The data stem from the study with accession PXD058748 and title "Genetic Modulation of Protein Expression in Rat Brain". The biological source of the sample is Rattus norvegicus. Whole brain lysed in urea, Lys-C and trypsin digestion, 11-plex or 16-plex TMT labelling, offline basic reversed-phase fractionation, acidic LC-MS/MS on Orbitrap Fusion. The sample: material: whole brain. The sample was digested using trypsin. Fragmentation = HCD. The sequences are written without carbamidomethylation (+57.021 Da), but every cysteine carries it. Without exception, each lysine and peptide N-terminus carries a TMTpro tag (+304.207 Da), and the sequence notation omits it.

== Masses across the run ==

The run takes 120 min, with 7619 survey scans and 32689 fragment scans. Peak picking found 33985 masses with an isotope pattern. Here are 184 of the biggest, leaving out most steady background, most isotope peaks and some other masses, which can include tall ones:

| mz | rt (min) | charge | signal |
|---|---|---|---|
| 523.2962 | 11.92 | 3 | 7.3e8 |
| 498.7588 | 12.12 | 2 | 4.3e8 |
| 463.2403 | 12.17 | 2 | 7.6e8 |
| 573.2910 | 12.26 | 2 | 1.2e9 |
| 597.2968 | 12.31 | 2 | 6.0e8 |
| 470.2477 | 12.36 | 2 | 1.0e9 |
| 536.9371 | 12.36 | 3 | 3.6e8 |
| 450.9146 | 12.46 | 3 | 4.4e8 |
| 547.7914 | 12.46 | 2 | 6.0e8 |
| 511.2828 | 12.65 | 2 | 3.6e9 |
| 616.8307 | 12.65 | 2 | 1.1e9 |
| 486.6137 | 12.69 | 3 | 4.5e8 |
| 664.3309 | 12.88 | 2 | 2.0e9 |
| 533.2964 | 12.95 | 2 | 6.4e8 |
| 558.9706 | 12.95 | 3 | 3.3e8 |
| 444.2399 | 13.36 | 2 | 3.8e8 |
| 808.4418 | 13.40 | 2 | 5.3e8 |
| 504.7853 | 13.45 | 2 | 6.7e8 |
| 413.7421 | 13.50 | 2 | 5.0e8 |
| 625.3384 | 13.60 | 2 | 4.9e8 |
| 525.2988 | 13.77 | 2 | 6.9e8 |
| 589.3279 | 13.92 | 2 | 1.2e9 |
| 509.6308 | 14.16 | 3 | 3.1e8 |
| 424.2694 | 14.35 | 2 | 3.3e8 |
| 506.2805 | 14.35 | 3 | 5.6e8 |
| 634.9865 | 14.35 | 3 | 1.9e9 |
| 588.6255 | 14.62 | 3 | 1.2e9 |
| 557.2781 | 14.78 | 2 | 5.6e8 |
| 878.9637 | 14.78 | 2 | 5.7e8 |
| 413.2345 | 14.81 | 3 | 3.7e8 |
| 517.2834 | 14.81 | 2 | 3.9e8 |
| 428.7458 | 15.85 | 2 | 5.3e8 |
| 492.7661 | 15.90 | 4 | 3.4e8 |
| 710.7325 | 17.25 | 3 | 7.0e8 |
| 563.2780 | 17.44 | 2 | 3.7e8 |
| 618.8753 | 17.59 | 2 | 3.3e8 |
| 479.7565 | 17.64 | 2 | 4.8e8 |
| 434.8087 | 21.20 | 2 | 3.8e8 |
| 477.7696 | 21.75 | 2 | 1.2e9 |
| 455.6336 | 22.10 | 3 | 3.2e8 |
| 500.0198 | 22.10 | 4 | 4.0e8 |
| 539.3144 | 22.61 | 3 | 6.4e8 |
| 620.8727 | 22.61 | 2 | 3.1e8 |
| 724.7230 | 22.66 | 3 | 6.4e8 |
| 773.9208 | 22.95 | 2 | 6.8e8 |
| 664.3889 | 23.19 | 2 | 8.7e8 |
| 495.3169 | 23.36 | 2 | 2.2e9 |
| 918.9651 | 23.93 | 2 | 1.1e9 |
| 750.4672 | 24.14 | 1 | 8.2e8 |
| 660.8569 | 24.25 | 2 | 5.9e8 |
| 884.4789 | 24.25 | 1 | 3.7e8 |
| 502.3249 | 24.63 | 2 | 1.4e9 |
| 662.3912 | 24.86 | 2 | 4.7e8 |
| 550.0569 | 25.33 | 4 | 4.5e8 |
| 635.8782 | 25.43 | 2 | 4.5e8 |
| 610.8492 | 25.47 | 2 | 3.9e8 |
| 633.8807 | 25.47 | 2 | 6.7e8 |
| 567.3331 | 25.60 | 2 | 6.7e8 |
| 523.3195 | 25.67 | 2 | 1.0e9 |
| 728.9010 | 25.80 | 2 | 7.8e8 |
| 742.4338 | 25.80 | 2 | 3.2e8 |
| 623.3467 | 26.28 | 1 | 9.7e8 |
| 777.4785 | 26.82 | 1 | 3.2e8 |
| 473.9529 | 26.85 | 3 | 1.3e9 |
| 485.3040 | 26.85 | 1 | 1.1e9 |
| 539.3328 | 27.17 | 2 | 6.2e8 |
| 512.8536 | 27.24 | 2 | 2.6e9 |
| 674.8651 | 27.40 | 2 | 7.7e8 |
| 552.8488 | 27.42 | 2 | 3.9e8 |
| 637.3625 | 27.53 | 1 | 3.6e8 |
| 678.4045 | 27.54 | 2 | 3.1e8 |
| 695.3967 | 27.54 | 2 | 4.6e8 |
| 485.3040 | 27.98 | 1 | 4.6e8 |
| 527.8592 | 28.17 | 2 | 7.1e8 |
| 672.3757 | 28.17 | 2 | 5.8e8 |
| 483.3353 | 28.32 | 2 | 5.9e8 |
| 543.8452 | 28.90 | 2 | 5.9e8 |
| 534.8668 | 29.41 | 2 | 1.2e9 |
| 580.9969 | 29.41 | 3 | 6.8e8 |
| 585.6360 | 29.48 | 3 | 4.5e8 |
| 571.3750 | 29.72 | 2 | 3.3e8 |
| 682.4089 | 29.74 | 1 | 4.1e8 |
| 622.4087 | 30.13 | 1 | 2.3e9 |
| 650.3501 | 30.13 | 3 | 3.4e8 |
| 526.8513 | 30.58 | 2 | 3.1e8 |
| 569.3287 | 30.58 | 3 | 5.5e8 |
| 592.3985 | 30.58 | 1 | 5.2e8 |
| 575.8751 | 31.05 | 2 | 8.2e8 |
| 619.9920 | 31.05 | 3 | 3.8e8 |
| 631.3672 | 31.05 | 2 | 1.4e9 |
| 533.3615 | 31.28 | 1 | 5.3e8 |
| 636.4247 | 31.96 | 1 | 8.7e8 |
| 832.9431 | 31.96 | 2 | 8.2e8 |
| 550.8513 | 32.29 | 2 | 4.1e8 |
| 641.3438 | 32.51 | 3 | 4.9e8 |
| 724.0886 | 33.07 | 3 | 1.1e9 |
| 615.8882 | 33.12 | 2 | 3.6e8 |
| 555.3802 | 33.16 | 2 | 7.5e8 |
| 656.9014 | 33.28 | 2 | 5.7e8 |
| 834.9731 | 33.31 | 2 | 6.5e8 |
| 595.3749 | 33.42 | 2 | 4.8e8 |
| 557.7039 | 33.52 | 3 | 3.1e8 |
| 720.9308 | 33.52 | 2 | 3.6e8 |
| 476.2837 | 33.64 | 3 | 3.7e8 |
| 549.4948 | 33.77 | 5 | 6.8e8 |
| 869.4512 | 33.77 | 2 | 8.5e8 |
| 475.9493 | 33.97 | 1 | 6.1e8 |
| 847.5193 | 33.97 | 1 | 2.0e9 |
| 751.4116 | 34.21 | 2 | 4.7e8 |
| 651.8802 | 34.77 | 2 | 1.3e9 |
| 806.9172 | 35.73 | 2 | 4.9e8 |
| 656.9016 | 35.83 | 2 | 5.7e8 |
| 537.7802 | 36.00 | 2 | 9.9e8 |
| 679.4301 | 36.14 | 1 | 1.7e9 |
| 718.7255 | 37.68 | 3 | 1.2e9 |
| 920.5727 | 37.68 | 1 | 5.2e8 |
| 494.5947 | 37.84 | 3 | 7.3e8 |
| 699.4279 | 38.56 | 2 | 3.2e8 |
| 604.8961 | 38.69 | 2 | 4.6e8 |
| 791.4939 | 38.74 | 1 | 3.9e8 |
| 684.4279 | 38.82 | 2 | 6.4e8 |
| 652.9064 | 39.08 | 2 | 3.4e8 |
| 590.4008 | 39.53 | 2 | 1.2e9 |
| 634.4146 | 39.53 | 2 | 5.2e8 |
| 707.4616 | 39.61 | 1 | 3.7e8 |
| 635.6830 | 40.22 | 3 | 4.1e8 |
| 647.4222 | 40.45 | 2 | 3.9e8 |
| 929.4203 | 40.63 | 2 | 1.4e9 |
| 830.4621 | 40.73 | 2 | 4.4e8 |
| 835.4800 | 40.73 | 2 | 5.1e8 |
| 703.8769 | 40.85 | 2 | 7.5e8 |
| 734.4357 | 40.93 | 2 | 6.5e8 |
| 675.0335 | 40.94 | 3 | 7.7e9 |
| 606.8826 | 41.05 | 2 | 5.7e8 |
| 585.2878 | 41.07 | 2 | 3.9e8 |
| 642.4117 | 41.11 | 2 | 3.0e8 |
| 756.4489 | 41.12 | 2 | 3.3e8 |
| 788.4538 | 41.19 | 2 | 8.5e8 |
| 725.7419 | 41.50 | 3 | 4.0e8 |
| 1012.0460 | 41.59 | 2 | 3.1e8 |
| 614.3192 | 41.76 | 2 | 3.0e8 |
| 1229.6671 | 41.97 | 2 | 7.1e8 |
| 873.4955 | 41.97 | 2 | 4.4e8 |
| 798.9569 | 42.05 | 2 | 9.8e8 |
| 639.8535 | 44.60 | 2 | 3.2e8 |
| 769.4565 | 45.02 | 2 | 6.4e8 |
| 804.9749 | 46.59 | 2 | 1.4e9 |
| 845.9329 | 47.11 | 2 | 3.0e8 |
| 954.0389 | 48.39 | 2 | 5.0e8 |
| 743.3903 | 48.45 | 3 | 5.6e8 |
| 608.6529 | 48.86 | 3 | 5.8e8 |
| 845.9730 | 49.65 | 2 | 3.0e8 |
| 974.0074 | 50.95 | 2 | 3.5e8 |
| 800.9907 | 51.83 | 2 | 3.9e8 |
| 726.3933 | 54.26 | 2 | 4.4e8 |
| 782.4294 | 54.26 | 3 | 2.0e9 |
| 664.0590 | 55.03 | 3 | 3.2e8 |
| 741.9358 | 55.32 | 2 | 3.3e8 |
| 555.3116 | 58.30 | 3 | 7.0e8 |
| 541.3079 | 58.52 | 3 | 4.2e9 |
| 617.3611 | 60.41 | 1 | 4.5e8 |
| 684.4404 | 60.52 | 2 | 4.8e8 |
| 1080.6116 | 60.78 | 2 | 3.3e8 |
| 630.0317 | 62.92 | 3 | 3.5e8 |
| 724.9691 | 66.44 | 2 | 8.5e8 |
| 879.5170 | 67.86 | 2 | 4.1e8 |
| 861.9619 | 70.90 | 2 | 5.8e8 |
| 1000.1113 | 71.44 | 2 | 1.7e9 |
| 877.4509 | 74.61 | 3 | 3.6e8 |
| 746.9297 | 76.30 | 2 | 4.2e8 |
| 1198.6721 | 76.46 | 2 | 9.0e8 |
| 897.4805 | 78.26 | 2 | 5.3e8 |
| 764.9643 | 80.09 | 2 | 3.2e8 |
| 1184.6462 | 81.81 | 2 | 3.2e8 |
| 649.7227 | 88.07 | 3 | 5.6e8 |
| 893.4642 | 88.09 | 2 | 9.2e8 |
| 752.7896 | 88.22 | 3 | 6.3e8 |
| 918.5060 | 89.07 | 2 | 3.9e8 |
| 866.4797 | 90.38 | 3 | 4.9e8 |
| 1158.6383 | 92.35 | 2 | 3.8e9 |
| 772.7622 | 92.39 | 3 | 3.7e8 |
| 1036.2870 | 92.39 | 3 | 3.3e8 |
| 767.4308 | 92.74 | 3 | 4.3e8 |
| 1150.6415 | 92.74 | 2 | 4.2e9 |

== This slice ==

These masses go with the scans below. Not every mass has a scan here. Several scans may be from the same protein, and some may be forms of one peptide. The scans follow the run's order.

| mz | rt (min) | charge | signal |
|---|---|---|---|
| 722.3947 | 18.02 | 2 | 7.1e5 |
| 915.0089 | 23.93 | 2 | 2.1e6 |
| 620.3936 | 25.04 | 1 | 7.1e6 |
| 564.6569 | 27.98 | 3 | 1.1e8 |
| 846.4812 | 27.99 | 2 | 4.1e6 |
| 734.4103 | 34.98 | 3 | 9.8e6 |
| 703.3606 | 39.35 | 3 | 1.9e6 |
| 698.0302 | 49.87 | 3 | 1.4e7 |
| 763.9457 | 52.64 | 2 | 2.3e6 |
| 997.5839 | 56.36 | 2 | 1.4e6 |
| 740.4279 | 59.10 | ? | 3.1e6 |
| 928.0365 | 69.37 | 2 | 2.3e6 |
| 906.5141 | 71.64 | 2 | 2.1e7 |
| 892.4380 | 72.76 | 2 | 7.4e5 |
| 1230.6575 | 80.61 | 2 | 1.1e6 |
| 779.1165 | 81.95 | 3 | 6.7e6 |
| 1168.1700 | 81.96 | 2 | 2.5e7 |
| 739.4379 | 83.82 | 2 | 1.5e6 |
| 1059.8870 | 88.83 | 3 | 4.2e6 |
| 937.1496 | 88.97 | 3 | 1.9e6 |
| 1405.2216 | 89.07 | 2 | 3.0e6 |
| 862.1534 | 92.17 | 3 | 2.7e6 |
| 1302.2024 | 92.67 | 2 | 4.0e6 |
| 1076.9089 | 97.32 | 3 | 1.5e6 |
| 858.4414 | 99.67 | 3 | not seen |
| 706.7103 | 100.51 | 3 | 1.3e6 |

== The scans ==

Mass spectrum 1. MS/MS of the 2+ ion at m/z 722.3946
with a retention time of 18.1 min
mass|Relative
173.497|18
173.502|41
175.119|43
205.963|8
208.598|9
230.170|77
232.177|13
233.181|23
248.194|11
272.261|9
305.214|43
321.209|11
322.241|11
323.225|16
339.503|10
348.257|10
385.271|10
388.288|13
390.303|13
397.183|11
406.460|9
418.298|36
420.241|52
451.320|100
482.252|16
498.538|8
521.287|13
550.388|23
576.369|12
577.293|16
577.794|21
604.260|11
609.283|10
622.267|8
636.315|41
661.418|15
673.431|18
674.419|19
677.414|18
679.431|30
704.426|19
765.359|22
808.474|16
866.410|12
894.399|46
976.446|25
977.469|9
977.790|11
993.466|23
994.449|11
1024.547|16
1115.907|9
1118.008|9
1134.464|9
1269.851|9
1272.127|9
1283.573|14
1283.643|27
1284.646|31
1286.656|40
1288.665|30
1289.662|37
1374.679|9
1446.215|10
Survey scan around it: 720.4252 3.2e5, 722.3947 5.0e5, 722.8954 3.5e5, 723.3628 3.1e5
Candidates, best first:
1. DTDEEVK (confidence 99%)
Source protein: Ryanodine receptor 3 (Ryr3, A0ABK0LPH6)
Peak identities: 451.320 y_1 | 420.241 b_1 | 894.399 b_5 | 305.214 cleaved tag | 636.315 b_3 | 679.431 y_3 | 550.388 y_2 | 993.466 b_6 | 765.359 b_4 | 808.474 y_4 | 1024.547 y_6 | 661.418 y_3-H2O | 521.287 b_2 | 866.410 a_5

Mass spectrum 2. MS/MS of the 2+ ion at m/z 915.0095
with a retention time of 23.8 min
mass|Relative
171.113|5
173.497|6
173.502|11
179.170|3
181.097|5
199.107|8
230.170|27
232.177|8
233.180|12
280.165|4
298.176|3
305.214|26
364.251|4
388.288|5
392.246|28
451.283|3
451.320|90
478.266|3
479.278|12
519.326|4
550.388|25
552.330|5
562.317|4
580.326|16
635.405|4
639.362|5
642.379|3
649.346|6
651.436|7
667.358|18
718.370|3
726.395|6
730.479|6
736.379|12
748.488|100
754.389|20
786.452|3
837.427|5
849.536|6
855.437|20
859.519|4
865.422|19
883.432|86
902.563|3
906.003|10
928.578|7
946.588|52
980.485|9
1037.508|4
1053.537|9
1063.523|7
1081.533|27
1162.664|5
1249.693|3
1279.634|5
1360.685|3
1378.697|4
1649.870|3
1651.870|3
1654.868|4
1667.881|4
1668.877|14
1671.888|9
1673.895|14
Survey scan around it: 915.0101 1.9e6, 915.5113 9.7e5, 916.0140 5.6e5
Candidates, best first:
1. SSTSSEPTPTVK (confidence 99%)
Source protein: Cytospin-A (Specc1l, Q2KN99)
Peak identities: 748.488 y_4 | 451.320 y_1 | 883.432 b_6 | 946.588 y_6 | 392.246 b_1 | 1081.533 b_8 | 305.214 cleaved tag | 550.388 y_2 | 855.437 a_6 | 754.389 b_5 | 865.422 b_6-H2O | 667.358 b_4 | 580.326 b_3 | 736.379 b_5-H2O | 479.278 b_2 | 906.003 parent-H2O²⁺ | 980.485 b_7 | 1053.537 a_8 | 199.107 internal PT | 928.578 y_6-H2O | 1063.523 b_8-H2O | 651.436 y_3 | 849.536 y_5 | 730.479 y_4-H2O | 726.395 a_5 | 649.346 b_4-H2O | 171.113 internal PT-CO | 552.330 a_3 | 181.097 internal PT-H2O | 1162.664 y_8 | 1279.634 b_10 | 639.362 a_4 | 364.251 a_1 | 1378.697 b_11 | 280.165 internal PTV-H2O | 562.317 b_3-H2O | 298.176 internal PTV | 451.283 a_2 | 1360.685 b_11-H2O | 1249.693 y_9

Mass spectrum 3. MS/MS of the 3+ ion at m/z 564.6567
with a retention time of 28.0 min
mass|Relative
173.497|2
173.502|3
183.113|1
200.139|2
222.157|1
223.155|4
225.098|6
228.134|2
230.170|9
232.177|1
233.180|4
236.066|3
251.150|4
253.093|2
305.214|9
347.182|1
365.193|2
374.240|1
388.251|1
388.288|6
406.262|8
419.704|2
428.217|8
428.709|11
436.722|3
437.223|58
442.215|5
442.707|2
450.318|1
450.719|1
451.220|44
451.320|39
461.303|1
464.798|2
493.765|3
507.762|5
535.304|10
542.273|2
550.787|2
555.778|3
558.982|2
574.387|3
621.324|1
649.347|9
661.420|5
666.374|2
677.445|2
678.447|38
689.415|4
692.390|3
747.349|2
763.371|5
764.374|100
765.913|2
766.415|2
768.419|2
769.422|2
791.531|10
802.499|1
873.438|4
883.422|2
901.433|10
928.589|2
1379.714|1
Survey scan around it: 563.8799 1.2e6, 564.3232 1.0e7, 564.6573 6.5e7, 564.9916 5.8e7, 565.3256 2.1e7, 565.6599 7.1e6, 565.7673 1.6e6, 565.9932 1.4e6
Candidates, best first:
1. TENDHINLK (confidence 99%)
Source protein: Small ubiquitin-related modifier 3 (Sumo3, Q5XIF4)
Peak identities: 764.374 b_4 | 451.220 b_5²⁺ | 451.320 y_1 | 678.447 y_3 | 791.531 y_4 | 901.433 b_5 | 535.304 b_2 | 649.347 b_3 | 305.214 cleaved tag | 406.262 b_1 | 225.098 internal DH-CO | 507.762 b_6²⁺ | 661.420 y_3-NH3 | 442.215 b_5-H2O²⁺ | 223.155 internal HI-CO | 873.438 a_5 | 251.150 internal HI | 555.778 b_7-H2O²⁺ | 883.422 b_5-H2O | 200.139 internal IN-CO | 228.134 internal IN | 442.707 b_5-NH3²⁺ | 253.093 internal DH | 928.589 y_5 | 464.798 y_5²⁺ | 365.193 internal HIN | 558.982 parent-NH3³⁺ | 747.349 b_4-NH3 | 621.324 b_8²⁺

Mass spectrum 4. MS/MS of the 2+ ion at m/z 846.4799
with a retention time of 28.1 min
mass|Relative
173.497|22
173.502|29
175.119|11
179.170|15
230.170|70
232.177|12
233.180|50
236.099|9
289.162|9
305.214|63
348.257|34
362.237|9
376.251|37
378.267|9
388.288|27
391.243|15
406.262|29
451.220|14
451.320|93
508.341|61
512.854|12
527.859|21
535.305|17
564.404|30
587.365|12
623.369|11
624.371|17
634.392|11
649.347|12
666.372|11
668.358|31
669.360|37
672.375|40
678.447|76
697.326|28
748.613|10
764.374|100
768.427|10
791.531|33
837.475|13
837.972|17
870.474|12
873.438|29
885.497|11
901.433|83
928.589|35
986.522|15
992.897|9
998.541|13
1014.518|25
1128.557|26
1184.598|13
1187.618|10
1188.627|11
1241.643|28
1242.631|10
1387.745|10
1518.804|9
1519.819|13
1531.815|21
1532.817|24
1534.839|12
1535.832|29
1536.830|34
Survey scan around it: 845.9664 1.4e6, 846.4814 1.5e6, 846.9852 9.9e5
Same neutral mass as scan 3, in a different charge state and at about the same time. Recurring here: that scan's b_3, b_4, b_5, b_5²⁺, y_1, y_3, y_4 and y_5.
Candidates, best first:
1. TENDHINLK (confidence 99%)
Source protein: Small ubiquitin-related modifier 3 (Sumo3, Q5XIF4)
Peak identities: 764.374 b_4 | 451.320 y_1 | 901.433 b_5 | 678.447 y_3 | 305.214 cleaved tag | 928.589 y_5 | 791.531 y_4 | 564.404 y_2 | 406.262 b_1 | 873.438 a_5 | 1241.643 b_8 | 1128.557 b_7 | 1014.518 b_6 | 535.305 b_2 | 837.972 parent-NH3²⁺ | 986.522 a_6 | 451.220 b_5²⁺ | 837.475 parent-H2O²⁺ | 649.347 b_3 | 378.267 a_1

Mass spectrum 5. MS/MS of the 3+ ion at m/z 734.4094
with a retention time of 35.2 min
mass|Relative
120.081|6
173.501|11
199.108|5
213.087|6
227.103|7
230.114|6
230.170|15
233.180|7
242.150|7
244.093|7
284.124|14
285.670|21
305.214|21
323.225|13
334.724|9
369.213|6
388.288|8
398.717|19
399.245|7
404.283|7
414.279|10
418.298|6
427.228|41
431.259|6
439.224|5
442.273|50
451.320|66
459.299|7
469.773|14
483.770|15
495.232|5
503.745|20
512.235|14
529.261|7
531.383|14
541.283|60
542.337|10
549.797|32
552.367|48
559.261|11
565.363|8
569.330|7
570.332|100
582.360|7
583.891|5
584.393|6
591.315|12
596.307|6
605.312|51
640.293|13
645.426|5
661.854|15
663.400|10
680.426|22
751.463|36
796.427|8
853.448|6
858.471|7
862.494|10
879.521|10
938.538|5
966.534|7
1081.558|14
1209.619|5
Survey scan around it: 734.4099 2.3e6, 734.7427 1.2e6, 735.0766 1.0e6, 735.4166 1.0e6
Candidates, best first:
1. HQPEGLDQLQAQTK (confidence 99%)
Source protein: Calsenilin (Kcnip3, Q9JM47)
Peak identities: 570.332 b_2 | 451.320 y_1 | 541.283 b_7²⁺ | 605.312 b_8²⁺ | 442.273 b_1 | 552.367 y_2 | 427.228 b_5²⁺ | 751.463 y_4 | 680.426 y_3 | 285.670 b_2²⁺ | 305.214 cleaved tag | 398.717 b_4²⁺ | 661.854 b_9²⁺ | 483.770 b_6²⁺ | 1081.558 b_7 | 284.124 internal PEG | 512.235 internal PEGLD | 640.293 internal PEGLDQ | 879.521 y_5 | 663.400 y_3-NH3 | 414.279 a_1 | 542.337 a_2 | 862.494 y_5-NH3 | 796.427 b_4 | 244.093 internal DQ | 227.103 internal PE | 242.150 internal QL | 966.534 b_6 | 596.307 b_8-H2O²⁺ | 230.114 internal QT | 431.259 y_5-H2O²⁺ | 853.448 b_5 | 1209.619 b_8 | 199.108 internal PE-CO | 938.538 a_6

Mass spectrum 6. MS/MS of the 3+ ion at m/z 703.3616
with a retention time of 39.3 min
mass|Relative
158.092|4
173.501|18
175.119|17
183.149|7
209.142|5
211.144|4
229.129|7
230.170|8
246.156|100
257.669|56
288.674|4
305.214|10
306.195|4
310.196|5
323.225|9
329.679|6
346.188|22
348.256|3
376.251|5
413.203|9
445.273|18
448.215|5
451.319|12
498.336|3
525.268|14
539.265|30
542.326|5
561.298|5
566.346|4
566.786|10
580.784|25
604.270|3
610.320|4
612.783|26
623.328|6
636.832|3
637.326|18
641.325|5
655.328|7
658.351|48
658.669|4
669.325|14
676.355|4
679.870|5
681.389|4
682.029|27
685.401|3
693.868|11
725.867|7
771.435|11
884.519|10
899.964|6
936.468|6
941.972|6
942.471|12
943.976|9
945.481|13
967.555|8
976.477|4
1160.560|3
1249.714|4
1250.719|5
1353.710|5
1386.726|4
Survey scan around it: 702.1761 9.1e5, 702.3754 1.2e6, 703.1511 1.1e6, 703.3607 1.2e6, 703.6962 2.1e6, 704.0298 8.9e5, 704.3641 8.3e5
Candidates, best first:
1. RDDNSGQM[Oxidation]LLPLSDAR (confidence 99%)
Source protein: Plectin (Plec, P30427)
Peak identities: 246.156 y_2 | 658.351 y_6 | 539.265 b_7²⁺ | 682.029 parent-CH4SO³⁺ | 612.783 b_8²⁺ | 346.188 b_3²⁺ | 175.119 y_1 | 669.325 b_9²⁺ | 771.435 y_7 | 305.214 cleaved tag | 884.519 y_8 | 413.203 internal PLSD | 967.555 y_9-CH4SO | 183.149 internal LP-CO | 725.867 b_10²⁺ | 229.129 y_2-NH3 | 329.679 y_6²⁺ | 561.298 y_5 | 1353.710 y_13-CH4SO | 448.215 y_4 | 641.325 y_6-NH3 | 211.144 internal LP | 158.092 y_1-NH3 | 288.674 b_2²⁺ | 1386.726 b_10-CH4SO | 604.270 b_8-NH3²⁺ | 1160.560 b_8-CH4SO

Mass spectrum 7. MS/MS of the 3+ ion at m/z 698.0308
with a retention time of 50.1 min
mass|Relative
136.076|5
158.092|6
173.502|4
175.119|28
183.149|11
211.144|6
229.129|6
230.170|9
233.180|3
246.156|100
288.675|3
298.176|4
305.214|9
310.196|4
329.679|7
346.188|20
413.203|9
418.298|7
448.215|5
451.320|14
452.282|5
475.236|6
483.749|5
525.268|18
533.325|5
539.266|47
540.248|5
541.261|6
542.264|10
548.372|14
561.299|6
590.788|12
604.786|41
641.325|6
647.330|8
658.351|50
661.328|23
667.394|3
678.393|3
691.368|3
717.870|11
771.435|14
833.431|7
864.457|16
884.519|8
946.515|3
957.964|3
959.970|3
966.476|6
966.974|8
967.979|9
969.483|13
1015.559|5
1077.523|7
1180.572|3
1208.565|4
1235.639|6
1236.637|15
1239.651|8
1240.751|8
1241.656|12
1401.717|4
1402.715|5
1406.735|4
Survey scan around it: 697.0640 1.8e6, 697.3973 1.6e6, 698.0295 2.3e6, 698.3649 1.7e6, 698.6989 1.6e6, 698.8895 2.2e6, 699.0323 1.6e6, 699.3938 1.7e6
Relative to scan 6, this peptide measures about 15.99 Da lighter. The peaks in common include scan 6's y_1, y_2, y_4, y_5, y_6, y_6²⁺, y_7 and y_8. Moved by the same mass, divided by the ion's charge: scan 6's b_8²⁺ to 604.786, b_9²⁺ to 661.328, b_10²⁺ to 717.870.
Candidates, best first:
1. RDDNSGQMLLPLSDAR (confidence 99%)
Source protein: Plectin (Plec, P30427)
Peak identities: 246.156 y_2 | 658.351 y_6 | 539.266 b_7²⁺ | 604.786 b_8²⁺ | 175.119 y_1 | 661.328 b_9²⁺ | 346.188 b_3²⁺ | 771.435 y_7 | 183.149 internal LP-CO | 717.870 b_10²⁺ | 305.214 cleaved tag | 413.203 internal PLSD | 884.519 y_8 | 1077.523 b_7 | 329.679 y_6²⁺ | 641.325 y_6-NH3 | 211.144 internal LP | 475.236 b_6²⁺ | 158.092 y_1-NH3 | 229.129 y_2-NH3 | 561.299 y_5 | 448.215 y_4 | 1015.559 y_9 | 1402.715 y_13+i | 1208.565 b_8 | 1401.717 y_13 | 298.176 internal PLS | 1180.572 a_8 | 691.368 b_3 | 288.675 b_2²⁺
Probable co-eluting peptide: LDGENIYIR (2+), giving 533.325 b_2 | 678.393 y_5 | 833.431 b_5 | 864.457 y_7 | 946.515 b_6

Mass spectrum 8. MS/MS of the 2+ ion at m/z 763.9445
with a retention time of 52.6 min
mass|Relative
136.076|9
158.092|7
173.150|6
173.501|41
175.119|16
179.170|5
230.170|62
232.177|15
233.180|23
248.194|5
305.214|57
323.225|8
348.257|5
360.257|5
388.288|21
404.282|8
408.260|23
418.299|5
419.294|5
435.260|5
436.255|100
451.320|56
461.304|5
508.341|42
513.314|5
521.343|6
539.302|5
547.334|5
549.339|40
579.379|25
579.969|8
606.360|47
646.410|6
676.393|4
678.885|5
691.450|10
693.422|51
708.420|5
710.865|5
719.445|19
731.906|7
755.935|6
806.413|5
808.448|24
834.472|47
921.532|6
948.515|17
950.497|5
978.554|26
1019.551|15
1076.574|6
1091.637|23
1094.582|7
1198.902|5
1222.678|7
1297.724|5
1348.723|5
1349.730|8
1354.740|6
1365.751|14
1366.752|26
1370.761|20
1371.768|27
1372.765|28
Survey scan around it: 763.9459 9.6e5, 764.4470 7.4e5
Candidates, best first:
1. MLGEVGGQK (confidence 99%)
Source protein: Transmembrane protein 101 (Tmem101, G3V8U1)
Peak identities: 436.255 b_1 | 305.214 cleaved tag | 451.320 y_1 | 693.422 y_4 | 834.472 b_5 | 606.360 b_3 | 549.339 b_2 | 978.554 y_7 | 579.379 y_2 | 1091.637 y_8 | 408.260 a_1 | 948.515 b_7 | 921.532 y_6 | 1076.574 b_8 | 521.343 a_2 | 676.393 y_4-NH3

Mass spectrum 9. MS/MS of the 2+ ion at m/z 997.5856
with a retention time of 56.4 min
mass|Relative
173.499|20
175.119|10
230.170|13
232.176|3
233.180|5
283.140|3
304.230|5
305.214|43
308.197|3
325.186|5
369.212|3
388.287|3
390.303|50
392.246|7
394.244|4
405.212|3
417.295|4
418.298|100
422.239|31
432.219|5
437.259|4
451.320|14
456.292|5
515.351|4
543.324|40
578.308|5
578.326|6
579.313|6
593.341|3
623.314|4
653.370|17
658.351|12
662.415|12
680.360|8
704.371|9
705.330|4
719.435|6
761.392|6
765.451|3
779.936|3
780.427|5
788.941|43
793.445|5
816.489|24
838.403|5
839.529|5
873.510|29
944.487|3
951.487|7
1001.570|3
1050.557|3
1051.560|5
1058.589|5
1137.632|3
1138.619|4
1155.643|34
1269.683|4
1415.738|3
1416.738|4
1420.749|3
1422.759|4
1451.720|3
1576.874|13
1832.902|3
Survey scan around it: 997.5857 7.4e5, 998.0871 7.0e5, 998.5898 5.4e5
Candidates, best first:
1. IPPLNPGQGPGPNK (confidence 99%)
Source protein: WD repeat domain 33 (Wdr33, A0ABK0M1Z4)
Peak identities: 418.298 b_1 | 390.303 a_1 | 305.214 cleaved tag | 788.941 y_13²⁺ | 1155.643 y_9 | 422.239 internal PPLN | 873.510 y_6 | 816.489 y_5 | 451.320 y_1 | 1576.874 y_13 | 662.415 y_3 | 719.435 y_4 | 578.326 y_9²⁺ | 780.427 y_13-NH3²⁺ | 325.186 internal PLN | 839.529 b_5 | 1058.589 y_8 | 1269.683 y_10 | 1138.619 y_9-NH3 | 515.351 b_2 | 308.197 internal PPL | 283.140 internal PGQ | 1001.570 y_7

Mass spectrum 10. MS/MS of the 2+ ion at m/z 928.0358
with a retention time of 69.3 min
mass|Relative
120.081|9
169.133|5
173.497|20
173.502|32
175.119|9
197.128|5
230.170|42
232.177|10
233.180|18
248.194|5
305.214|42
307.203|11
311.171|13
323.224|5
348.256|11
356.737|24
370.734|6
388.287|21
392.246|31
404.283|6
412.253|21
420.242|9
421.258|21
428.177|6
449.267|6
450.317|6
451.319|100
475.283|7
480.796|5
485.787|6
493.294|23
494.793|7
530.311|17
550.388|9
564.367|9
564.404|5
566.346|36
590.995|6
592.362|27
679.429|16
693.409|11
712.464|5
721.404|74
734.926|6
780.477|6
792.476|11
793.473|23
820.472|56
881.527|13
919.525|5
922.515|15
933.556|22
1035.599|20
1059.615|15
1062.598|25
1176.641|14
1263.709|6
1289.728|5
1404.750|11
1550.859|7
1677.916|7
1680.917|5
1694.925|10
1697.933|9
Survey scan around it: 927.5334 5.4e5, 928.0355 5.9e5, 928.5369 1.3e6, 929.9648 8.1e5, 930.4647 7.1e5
Candidates, best first:
1. STVMPAWVIDK (confidence 99%)
Source protein: Reticulon 4 interacting protein 1 (Rtn4ip1, A0ABK0LH61)
Peak identities: 451.319 y_1 | 305.214 cleaved tag | 566.346 y_2 | 392.246 b_1 | 592.362 b_3 | 493.294 b_2 | 679.429 y_3 | 1176.641 b_8 | 1404.750 b_10 | 564.367 a_3 | 475.283 b_2-H2O | 1263.709 y_8 | 1289.728 b_9 | 919.525 parent-NH3²⁺

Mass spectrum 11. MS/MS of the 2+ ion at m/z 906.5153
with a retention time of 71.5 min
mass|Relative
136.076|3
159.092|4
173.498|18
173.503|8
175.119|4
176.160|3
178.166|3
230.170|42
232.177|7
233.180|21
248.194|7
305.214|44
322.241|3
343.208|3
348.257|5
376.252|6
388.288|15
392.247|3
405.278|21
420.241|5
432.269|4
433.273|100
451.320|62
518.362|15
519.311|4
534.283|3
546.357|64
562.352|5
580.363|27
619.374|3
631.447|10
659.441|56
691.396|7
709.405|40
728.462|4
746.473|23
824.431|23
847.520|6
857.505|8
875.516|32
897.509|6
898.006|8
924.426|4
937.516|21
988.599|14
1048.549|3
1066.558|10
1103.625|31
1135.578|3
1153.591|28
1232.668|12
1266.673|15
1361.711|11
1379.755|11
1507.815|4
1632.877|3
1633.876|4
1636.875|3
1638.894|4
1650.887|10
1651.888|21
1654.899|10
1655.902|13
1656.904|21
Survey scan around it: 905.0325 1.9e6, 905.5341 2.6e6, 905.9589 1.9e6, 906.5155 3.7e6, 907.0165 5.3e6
Candidates, best first:
1. QLLSELDEEK (confidence 99%)
Source protein: SH3 domain-containing kinase-binding protein 1 (Sh3kbp1, Q925Q9)
Peak identities: 433.273 b_1 | 546.357 b_2 | 451.320 y_1 | 659.441 b_3 | 305.214 cleaved tag | 709.405 y_3 | 875.516 b_5 | 1103.625 b_7 | 1153.591 y_7 | 580.363 y_2 | 746.473 b_4 | 824.431 y_4 | 405.278 a_1 | 937.516 y_5 | 518.362 a_2 | 1266.673 y_8 | 988.599 b_6 | 1232.668 b_8 | 1361.711 b_9 | 1379.755 y_9 | 1066.558 y_6 | 631.447 a_3 | 898.006 parent-NH3²⁺ | 857.505 b_5-H2O | 691.396 y_3-H2O | 847.520 a_5 | 897.509 parent-H2O²⁺ | 562.352 y_2-H2O | 728.462 b_4-H2O | 1135.578 y_7-H2O | 1048.549 y_6-H2O

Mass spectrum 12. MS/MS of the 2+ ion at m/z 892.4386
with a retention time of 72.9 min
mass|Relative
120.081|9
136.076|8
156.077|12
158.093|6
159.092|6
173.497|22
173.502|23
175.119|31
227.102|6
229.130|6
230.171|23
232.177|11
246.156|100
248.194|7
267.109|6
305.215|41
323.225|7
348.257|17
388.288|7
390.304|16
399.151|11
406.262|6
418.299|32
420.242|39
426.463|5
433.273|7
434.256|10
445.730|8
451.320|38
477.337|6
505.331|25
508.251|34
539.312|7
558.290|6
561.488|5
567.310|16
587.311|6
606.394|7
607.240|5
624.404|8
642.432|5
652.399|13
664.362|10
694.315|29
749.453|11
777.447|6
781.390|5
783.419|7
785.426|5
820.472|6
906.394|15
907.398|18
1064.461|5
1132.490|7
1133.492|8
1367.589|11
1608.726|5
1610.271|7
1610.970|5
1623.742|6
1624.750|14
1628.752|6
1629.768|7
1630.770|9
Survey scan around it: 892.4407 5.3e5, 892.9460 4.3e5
Candidates, best first:
1. LSFPEPDADFDAR (confidence 90%)
Source protein: EMILIN-2 (Emilin2, F1LXD8)
Peak identities: 246.156 y_2 | 305.215 cleaved tag | 508.251 y_4 | 418.299 b_1 | 175.119 y_1 | 694.315 y_6 | 505.331 b_2 | 390.304 a_1 | 906.394 y_8 | 652.399 b_3 | 399.151 internal PDAD | 749.453 b_4 | 120.081 immonium F | 1133.492 y_10+i | 624.404 a_3 | 1132.490 y_10 | 229.130 y_2-NH3 | 477.337 a_2 | 227.102 internal PE | 158.093 y_1-NH3

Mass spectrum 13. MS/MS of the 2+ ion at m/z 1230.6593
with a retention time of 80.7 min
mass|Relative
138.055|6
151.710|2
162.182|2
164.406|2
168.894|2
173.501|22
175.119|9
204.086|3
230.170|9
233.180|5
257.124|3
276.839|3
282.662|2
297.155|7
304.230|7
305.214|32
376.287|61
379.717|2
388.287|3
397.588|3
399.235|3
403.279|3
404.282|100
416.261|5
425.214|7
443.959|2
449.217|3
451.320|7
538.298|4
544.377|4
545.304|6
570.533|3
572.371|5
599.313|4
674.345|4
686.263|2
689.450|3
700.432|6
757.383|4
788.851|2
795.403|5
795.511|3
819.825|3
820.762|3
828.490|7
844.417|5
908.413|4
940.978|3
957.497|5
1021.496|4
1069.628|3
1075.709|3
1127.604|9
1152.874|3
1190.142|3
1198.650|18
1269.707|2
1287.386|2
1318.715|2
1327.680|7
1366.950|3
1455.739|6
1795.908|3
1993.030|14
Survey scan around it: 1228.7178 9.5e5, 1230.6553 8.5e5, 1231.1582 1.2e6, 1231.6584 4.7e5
Candidates, best first:
1. VPAQQLQEAGILSM[Oxidation]EELQR (confidence 99%)
Source protein: Plectin (Plec, P30427)
Peak identities: 404.282 b_1 | 376.287 a_1 | 305.214 cleaved tag | 1198.650 parent-CH4SO²⁺ | 1993.030 y_18-CH4SO | 175.119 y_1 | 1127.604 y_10-CH4SO | 828.490 b_5 | 425.214 internal PAQQ | 297.155 internal PAQ | 1327.680 y_12-CH4SO | 545.304 y_4 | 1455.739 y_13-CH4SO | 700.432 b_4 | 572.371 b_3 | 844.417 y_7-CH4SO | 416.261 y_3 | 957.497 y_8-CH4SO | 538.298 internal PAQQL | 757.383 y_6-CH4SO | 544.377 a_3 | 1021.496 y_8 | 908.413 y_7 | 674.345 y_5 | 1069.628 b_7 | 399.235 y_3-NH3 | 257.124 internal QQ | 1269.707 b_9

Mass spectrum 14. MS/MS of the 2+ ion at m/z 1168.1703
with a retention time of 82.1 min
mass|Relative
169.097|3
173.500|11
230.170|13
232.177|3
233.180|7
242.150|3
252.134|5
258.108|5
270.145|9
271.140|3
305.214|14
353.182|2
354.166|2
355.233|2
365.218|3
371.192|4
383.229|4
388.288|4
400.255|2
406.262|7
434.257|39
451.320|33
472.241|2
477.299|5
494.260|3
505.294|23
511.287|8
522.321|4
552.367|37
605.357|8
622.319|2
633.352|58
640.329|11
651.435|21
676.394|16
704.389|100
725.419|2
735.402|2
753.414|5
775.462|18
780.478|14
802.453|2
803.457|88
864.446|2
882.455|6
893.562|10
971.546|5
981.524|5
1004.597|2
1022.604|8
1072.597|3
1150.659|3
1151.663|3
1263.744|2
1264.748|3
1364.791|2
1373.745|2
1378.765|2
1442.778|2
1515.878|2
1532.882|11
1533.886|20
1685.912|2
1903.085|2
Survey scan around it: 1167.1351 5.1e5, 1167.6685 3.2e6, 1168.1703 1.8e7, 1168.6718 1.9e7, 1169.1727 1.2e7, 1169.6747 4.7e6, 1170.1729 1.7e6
Candidates, best first:
1. EAQAVPATLQELEVTK (confidence 99%)
Source protein: Plectin (Plec, P30427)
Peak identities: 704.389 b_4 | 803.457 b_5 | 633.352 b_3 | 434.257 b_1 | 552.367 y_2 | 451.320 y_1 | 505.294 b_2 | 651.435 y_3 | 1533.886 y_11+i | 775.462 a_5 | 676.394 a_4 | 305.214 cleaved tag | 780.478 y_4 | 1532.882 y_11 | 640.329 internal PATLQE | 893.562 y_5 | 270.145 internal PAT | 605.357 a_3 | 1022.604 y_6 | 511.287 internal PATLQ | 406.262 a_1 | 971.546 b_7 | 252.134 internal PAT-H2O | 477.299 a_2 | 258.108 internal QE | 371.192 internal LQE | 383.229 internal PATL | 1072.597 b_8 | 169.097 internal PA | 1151.663 y_7+i | 1150.659 y_7 | 271.140 internal AQA | 242.150 internal LQ | 1364.791 y_9 | 1442.778 b_11 | 1004.597 y_6-H2O | 472.241 internal TLQE | 1263.744 y_8 | 353.182 internal LQE-H2O

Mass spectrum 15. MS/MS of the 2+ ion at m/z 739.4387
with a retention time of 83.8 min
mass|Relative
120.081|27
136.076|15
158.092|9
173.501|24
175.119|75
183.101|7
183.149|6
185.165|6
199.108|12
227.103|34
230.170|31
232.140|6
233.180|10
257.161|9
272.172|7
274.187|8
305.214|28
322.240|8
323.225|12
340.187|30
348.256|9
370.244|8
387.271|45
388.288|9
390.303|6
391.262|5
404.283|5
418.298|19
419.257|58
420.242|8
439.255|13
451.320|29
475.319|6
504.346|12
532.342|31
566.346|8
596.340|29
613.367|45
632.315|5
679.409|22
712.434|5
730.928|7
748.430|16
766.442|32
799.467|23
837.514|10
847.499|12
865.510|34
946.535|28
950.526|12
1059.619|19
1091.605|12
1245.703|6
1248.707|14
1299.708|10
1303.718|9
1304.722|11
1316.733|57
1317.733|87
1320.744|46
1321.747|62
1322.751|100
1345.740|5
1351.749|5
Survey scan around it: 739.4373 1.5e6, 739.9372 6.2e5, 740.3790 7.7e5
Candidates, best first:
1. NIFSVPEIVR (confidence 99%)
Source protein: Exocyst complex component 3 (Exoc3, Q62825)
Peak identities: 175.119 y_1 | 419.257 b_1 | 387.271 y_3 | 613.367 y_5 | 865.510 b_5 | 227.103 internal PE | 766.442 b_4 | 532.342 b_2 | 340.187 internal PEI | 596.340 y_5-NH3 | 946.535 y_8 | 305.214 cleaved tag | 120.081 immonium F | 799.467 y_7 | 679.409 b_3 | 1059.619 y_9 | 748.430 b_4-H2O | 439.255 internal VPEI | 199.108 internal PE-CO | 504.346 a_2 | 847.499 b_5-H2O | 1091.605 b_7 | 837.514 a_5 | 257.161 y_2-NH3 | 158.092 y_1-NH3 | 274.187 y_2 | 370.244 y_3-NH3 | 730.928 parent-NH3²⁺ | 391.262 a_1 | 712.434 y_6

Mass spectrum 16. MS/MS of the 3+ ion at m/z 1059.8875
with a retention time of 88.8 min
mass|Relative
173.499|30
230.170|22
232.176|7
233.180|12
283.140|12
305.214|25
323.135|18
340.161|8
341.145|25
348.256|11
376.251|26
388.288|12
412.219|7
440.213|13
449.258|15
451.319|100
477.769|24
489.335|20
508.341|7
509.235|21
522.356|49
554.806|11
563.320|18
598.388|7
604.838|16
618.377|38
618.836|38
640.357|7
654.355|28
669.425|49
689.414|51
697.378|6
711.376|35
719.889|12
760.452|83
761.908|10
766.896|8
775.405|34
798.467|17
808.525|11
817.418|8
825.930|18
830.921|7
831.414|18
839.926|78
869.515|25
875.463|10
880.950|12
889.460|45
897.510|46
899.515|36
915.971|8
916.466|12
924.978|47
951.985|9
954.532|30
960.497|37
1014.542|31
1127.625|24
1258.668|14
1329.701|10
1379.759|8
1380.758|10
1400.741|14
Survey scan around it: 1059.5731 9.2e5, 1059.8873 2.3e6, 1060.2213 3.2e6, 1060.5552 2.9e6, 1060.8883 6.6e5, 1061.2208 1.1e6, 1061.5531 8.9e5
Candidates, best first:
1. ALEAAHGPGQANQEVAAMIDTEFAK (confidence 99%)
Source protein: TGF-beta activated kinase 1/MAP3K7 binding protein 1 (Tab1, A0A0U1RRU5)
Peak identities: 451.319 y_1 | 760.452 b_5 | 839.926 b_14²⁺ | 689.414 b_4 | 669.425 y_3 | 522.356 y_2 | 924.978 b_16²⁺ | 897.510 b_6 | 889.460 b_15²⁺ | 618.377 b_3 | 618.836 b_10²⁺ | 960.497 b_17²⁺ | 899.515 y_5 | 711.376 b_12²⁺ | 775.405 b_13²⁺ | 1014.542 y_6 | 954.532 b_7 | 654.355 b_11²⁺ | 376.251 b_1 | 869.515 a_6 | 305.214 cleaved tag | 1127.625 y_7 | 477.769 b_7²⁺ | 489.335 b_2 | 831.414 b_14-NH3²⁺ | 798.467 y_4 | 449.258 b_6²⁺ | 1400.741 y_10 | 1258.668 y_8 | 880.950 b_15-NH3²⁺ | 283.140 internal PGQ | 916.466 b_16-NH3²⁺ | 348.256 a_1 | 554.806 b_9²⁺ | 1329.701 y_9 | 951.985 b_17-NH3²⁺ | 915.971 b_16-H2O²⁺ | 766.896 b_13-NH3²⁺ | 340.161 internal GPGQ | 830.921 b_14-H2O²⁺

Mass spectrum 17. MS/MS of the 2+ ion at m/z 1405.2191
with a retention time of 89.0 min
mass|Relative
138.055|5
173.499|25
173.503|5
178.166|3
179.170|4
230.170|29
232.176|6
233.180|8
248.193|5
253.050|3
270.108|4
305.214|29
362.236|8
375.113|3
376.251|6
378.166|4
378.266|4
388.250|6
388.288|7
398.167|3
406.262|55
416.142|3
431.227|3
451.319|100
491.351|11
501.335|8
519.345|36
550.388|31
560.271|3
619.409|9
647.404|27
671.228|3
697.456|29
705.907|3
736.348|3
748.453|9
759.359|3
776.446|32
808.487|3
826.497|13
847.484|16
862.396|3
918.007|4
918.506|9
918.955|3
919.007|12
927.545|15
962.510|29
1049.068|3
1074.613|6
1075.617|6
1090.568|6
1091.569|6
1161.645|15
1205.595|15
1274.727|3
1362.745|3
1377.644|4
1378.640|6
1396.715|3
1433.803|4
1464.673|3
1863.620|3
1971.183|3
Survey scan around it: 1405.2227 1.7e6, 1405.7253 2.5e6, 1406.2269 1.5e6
Candidates, best first:
1. TIQEADQDGDSAISFTEFVK (confidence 99%)
Source protein: Calcineurin B homologous protein 1 (Chp1, P61023)
Peak identities: 451.319 y_1 | 406.262 b_1 | 519.345 b_2 | 776.446 b_4 | 550.388 y_2 | 305.214 cleaved tag | 962.510 b_6 | 697.456 y_3 | 647.404 b_3 | 847.484 b_5 | 927.545 y_5 | 1161.645 y_7 | 1205.595 b_8 | 826.497 y_4 | 491.351 a_2 | 748.453 a_4 | 619.409 a_3 | 501.335 b_2-H2O | 1075.617 y_6+i | 1091.569 b_7+i | 1074.613 y_6 | 1090.568 b_7 | 378.266 a_1 | 378.166 internal FTE | 1377.644 b_10 | 1274.727 y_8 | 808.487 y_4-H2O | 1396.715 parent-NH3²⁺ | 1464.673 b_11 | 375.113 internal DGDS | 416.142 internal DQDG

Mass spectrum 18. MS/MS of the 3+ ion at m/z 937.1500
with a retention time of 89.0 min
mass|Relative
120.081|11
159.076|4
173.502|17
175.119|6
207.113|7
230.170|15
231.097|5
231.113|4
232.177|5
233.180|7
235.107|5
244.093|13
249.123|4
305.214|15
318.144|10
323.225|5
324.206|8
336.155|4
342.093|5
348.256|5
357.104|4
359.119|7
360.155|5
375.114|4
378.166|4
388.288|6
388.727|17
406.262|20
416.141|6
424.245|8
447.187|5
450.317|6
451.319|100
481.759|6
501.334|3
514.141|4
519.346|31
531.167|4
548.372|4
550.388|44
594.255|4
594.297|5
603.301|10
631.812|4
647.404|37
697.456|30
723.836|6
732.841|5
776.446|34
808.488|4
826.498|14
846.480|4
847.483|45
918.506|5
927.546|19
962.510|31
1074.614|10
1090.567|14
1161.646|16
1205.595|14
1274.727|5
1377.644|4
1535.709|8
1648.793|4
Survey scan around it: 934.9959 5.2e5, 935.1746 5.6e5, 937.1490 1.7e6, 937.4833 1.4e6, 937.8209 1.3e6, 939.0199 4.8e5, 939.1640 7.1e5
The same neutral mass as scan 17, in a different charge state and at about the same time. The peaks in common include that scan's y_1, y_2, y_3, y_4, y_5, y_6, y_7 and y_8.
Candidates, best first:
1. TIQEADQDGDSAISFTEFVK (confidence 99%)
Source protein: Calcineurin B homologous protein 1 (Chp1, P61023)
Peak identities: 451.319 y_1 | 847.483 b_5 | 550.388 y_2 | 647.404 b_3 | 776.446 b_4 | 962.510 b_6 | 519.346 b_2 | 697.456 y_3 | 406.262 b_1 | 927.546 y_5 | 1161.646 y_7 | 305.214 cleaved tag | 1090.567 b_7 | 1205.595 b_8 | 826.498 y_4 | 244.093 internal DQ | 120.081 immonium F | 318.144 internal SFT-H2O | 1074.614 y_6 | 1535.709 b_12 | 359.119 internal DQD | 207.113 internal SF-CO | 416.141 internal DQDG | 231.097 internal TE | 360.155 internal FTE-H2O | 1274.727 y_8 | 235.107 internal SF | 1648.793 b_13 | 378.166 internal FTE | 336.155 internal SFT | 249.123 internal FT | 231.113 internal FT-H2O | 159.076 internal SA | 808.488 y_4-H2O | 375.114 internal DGDS | 1377.644 b_10 | 501.334 b_2-H2O

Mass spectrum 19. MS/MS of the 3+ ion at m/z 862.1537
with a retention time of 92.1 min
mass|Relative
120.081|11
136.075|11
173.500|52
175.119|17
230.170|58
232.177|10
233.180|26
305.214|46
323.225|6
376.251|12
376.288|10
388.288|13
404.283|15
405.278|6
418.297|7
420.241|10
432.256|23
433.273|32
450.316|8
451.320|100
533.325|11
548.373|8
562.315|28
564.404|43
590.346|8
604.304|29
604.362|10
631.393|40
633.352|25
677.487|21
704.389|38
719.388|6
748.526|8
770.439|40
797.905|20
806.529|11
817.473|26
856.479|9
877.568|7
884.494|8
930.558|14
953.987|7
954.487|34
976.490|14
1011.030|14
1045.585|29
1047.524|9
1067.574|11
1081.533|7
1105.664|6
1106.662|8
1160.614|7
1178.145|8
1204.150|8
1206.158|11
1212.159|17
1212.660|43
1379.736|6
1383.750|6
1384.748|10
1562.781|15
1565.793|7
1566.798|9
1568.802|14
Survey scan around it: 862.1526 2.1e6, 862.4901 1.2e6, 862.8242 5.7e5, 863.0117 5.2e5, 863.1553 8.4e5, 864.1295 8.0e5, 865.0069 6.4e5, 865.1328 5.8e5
Candidates, best first:
1. QEAAILDYDRDIAEIIK (confidence 99%)
Source protein: Laminin subunit gamma-1 (Lamc1, F1MAA7)
Peak identities: 451.320 y_1 | 305.214 cleaved tag | 564.404 y_2 | 631.393 y_8²⁺ | 770.439 y_10²⁺ | 704.389 b_4 | 954.487 b_14²⁺ | 433.273 b_1 | 1045.585 b_7 | 562.315 b_2 | 817.473 b_5 | 633.352 b_3 | 677.487 y_3 | 797.905 b_11²⁺ | 930.558 b_6 | 1011.030 b_15²⁺ | 806.529 y_4 | 136.075 immonium Y | 1067.574 b_16²⁺ | 856.479 parent-NH3³⁺ | 884.494 y_12²⁺ | 877.568 y_5 | 405.278 a_1

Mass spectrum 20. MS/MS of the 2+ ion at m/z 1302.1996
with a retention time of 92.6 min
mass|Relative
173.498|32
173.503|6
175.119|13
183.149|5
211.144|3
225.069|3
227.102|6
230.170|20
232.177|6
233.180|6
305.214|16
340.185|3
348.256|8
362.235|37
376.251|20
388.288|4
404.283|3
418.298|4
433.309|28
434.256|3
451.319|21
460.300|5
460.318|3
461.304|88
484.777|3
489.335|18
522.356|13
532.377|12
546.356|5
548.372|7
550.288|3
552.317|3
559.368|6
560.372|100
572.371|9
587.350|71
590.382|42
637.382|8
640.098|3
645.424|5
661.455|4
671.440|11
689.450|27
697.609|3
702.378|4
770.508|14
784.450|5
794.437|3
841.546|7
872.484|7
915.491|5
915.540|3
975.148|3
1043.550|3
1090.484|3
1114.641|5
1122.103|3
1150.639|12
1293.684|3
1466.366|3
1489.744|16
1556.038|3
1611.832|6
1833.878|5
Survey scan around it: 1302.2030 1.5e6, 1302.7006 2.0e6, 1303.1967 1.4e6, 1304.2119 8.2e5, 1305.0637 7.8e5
Candidates, best first:
1. GVVPLAGTDGETTTQGLDGLLER (confidence 90%)
Source protein: Fructose-bisphosphate aldolase C (Aldoc, P09117)
Peak identities: 560.372 b_3 | 461.304 b_2 | 587.350 y_5 | 362.235 b_1 | 433.309 a_2 | 305.214 cleaved tag | 1489.744 y_14 | 770.508 b_5 | 175.119 y_1 | 532.377 a_3 | 872.484 y_8 | 841.546 b_6 | 183.149 internal PL-CO | 1833.878 y_18 | 1114.641 b_9 | 702.378 y_6 | 211.144 internal PL | 1293.684 parent-NH3²⁺

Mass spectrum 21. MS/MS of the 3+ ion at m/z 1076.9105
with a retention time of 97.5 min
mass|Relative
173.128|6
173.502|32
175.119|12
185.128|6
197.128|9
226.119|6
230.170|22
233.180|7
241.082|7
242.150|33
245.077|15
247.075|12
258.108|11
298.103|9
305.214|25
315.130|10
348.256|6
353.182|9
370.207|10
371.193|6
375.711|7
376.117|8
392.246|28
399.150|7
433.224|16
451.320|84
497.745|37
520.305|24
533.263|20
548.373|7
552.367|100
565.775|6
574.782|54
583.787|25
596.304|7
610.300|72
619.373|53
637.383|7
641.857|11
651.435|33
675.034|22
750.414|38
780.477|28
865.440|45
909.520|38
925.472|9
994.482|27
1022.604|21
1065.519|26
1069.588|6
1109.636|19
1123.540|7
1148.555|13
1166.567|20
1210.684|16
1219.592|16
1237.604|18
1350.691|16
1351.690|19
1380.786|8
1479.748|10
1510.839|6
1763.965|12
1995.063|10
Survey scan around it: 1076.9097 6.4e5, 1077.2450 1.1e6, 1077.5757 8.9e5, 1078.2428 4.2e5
Candidates, best first:
1. SQVMDEATALQLQEGLTSIEEVTK (confidence 99%)
Source protein: Plectin (Plec, P30427)
Peak identities: 552.367 y_2 | 451.320 y_1 | 619.373 b_3 | 865.440 b_5 | 909.520 y_5 | 750.414 b_4 | 651.435 y_3 | 242.150 internal LQ | 392.246 b_1 | 780.477 y_4 | 994.482 b_6 | 1065.519 b_7 | 305.214 cleaved tag | 520.305 b_2 | 1022.604 y_6 | 1166.567 b_8 | 1351.690 b_10+i | 1109.636 y_7 | 1237.604 b_9 | 1350.691 b_10 | 1219.592 b_9-H2O | 1210.684 y_8 | 245.077 internal DE | 1148.555 b_8-H2O | 247.075 internal MD | 258.108 internal QE | 315.130 internal QEG | 370.207 internal QLQ | 353.182 internal LQE-H2O | 376.117 internal MDE | 1380.786 y_10 | 185.128 internal AL | 371.193 internal LQE

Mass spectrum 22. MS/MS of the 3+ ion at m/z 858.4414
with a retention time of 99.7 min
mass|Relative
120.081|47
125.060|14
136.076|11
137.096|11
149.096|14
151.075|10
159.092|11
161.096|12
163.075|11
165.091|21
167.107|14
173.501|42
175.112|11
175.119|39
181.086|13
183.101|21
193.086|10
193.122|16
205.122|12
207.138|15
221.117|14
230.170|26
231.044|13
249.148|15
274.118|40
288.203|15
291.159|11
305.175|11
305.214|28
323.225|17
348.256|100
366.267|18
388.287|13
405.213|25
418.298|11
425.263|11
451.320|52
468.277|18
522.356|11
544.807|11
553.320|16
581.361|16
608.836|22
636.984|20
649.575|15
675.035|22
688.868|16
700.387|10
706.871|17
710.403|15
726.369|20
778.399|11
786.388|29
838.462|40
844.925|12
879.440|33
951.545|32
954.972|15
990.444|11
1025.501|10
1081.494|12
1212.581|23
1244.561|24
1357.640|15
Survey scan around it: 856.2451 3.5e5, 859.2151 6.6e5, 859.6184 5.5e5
Candidates, best first:
1. YLEQLHQLYSDSFPMELR (confidence 99%)
Source protein: Signal transducer and activator of transcription 3 (Stat3, P52631)
Peak identities: 120.081 immonium F | 838.462 b_4 | 175.119 y_1 | 879.440 y_7 | 951.545 b_5 | 305.214 cleaved tag | 405.213 internal QLY | 1244.561 y_10 | 608.836 b_7²⁺ | 468.277 b_1 | 581.361 b_2 | 710.403 b_3 | 288.203 y_2 | 1357.640 y_11 | 1081.494 y_9 | 544.807 b_6²⁺ | 136.076 immonium Y

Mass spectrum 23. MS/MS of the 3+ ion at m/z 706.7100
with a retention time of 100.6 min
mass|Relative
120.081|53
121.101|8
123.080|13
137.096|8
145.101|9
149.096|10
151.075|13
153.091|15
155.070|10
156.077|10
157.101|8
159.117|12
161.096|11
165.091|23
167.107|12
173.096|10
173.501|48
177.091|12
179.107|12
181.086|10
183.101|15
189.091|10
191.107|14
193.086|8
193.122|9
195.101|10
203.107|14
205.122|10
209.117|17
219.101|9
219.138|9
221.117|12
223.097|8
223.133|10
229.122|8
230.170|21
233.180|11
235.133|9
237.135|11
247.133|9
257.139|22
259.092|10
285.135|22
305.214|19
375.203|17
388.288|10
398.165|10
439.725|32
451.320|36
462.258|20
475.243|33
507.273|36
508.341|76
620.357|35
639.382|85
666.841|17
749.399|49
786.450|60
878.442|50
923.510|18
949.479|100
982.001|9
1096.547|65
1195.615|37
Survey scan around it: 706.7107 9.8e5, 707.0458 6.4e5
Candidates, best first:
1. SDLEEAFVHFMGK (confidence 99%)
Source protein: ADP-dependent glucokinase (Adpgk, G3V784)
Peak identities: 949.479 b_6 | 639.382 y_3 | 508.341 y_2 | 1096.547 b_7 | 786.450 y_4 | 120.081 immonium F | 878.442 b_5 | 749.399 b_4 | 1195.615 b_8 | 507.273 b_2 | 451.320 y_1 | 620.357 b_3 | 257.139 internal HF-CO | 285.135 internal HF | 462.258 y_5²⁺ | 305.214 cleaved tag | 923.510 y_5 | 666.841 b_9²⁺ | 237.135 internal VH | 259.092 internal EE

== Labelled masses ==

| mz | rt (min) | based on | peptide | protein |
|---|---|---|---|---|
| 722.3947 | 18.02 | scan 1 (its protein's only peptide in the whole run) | DTDEEVK | Ryr3 (rests on one peptide) |
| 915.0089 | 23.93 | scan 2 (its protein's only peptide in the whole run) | SSTSSEPTPTVK | Specc1l (rests on one peptide) |
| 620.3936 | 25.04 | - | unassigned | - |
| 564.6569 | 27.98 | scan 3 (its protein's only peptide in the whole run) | TENDHINLK | Sumo3 (rests on one peptide) |
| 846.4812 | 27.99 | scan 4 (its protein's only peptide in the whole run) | TENDHINLK | Sumo3 (rests on one peptide) |
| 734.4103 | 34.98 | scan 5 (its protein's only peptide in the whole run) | HQPEGLDQLQAQTK | Kcnip3 (rests on one peptide) |
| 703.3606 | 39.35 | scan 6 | RDDNSGQM[Oxidation]LLPLSDAR | Plec |
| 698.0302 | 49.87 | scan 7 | RDDNSGQMLLPLSDAR | Plec |
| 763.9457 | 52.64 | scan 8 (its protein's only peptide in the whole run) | MLGEVGGQK | Tmem101 (rests on one peptide) |
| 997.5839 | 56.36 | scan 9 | IPPLNPGQGPGPNK | Wdr33 |
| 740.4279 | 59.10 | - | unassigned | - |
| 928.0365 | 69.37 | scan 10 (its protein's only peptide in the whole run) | STVMPAWVIDK | Rtn4ip1 (rests on one peptide) |
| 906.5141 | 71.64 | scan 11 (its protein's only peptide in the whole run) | QLLSELDEEK | Sh3kbp1 (rests on one peptide) |
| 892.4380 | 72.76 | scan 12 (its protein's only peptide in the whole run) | LSFPEPDADFDAR | Emilin2 (rests on one peptide) |
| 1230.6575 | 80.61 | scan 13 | VPAQQLQEAGILSM[Oxidation]EELQR | Plec |
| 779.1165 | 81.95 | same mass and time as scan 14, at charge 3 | EAQAVPATLQELEVTK | Plec |
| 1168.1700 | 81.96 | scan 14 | EAQAVPATLQELEVTK | Plec |
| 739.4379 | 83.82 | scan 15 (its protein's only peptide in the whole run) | NIFSVPEIVR | Exoc3 (rests on one peptide) |
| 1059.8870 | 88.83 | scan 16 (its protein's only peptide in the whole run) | ALEAAHGPGQANQEVAAMIDTEFAK | Tab1 (rests on one peptide) |
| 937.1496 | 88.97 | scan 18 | TIQEADQDGDSAISFTEFVK | Chp1 |
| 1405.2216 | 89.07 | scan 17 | TIQEADQDGDSAISFTEFVK | Chp1 |
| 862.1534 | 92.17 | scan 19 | QEAAILDYDRDIAEIIK | Lamc1 |
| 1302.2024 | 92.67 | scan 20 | GVVPLAGTDGETTTQGLDGLLER | Aldoc |
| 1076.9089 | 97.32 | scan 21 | SQVMDEATALQLQEGLTSIEEVTK | Plec |
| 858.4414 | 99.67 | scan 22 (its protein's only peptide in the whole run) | YLEQLHQLYSDSFPMELR | Stat3 (rests on one peptide) |
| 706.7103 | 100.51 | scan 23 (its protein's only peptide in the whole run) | SDLEEAFVHFMGK | Adpgk (rests on one peptide) |

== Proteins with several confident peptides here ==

- Scans 6, 7, 13, 14 and 21: 4 peptides of Plectin (Plec, P30427). These scans cover residues 1254-1269, 2793-2811, 4006-4021 and 4040-4063 of its 4687 residues.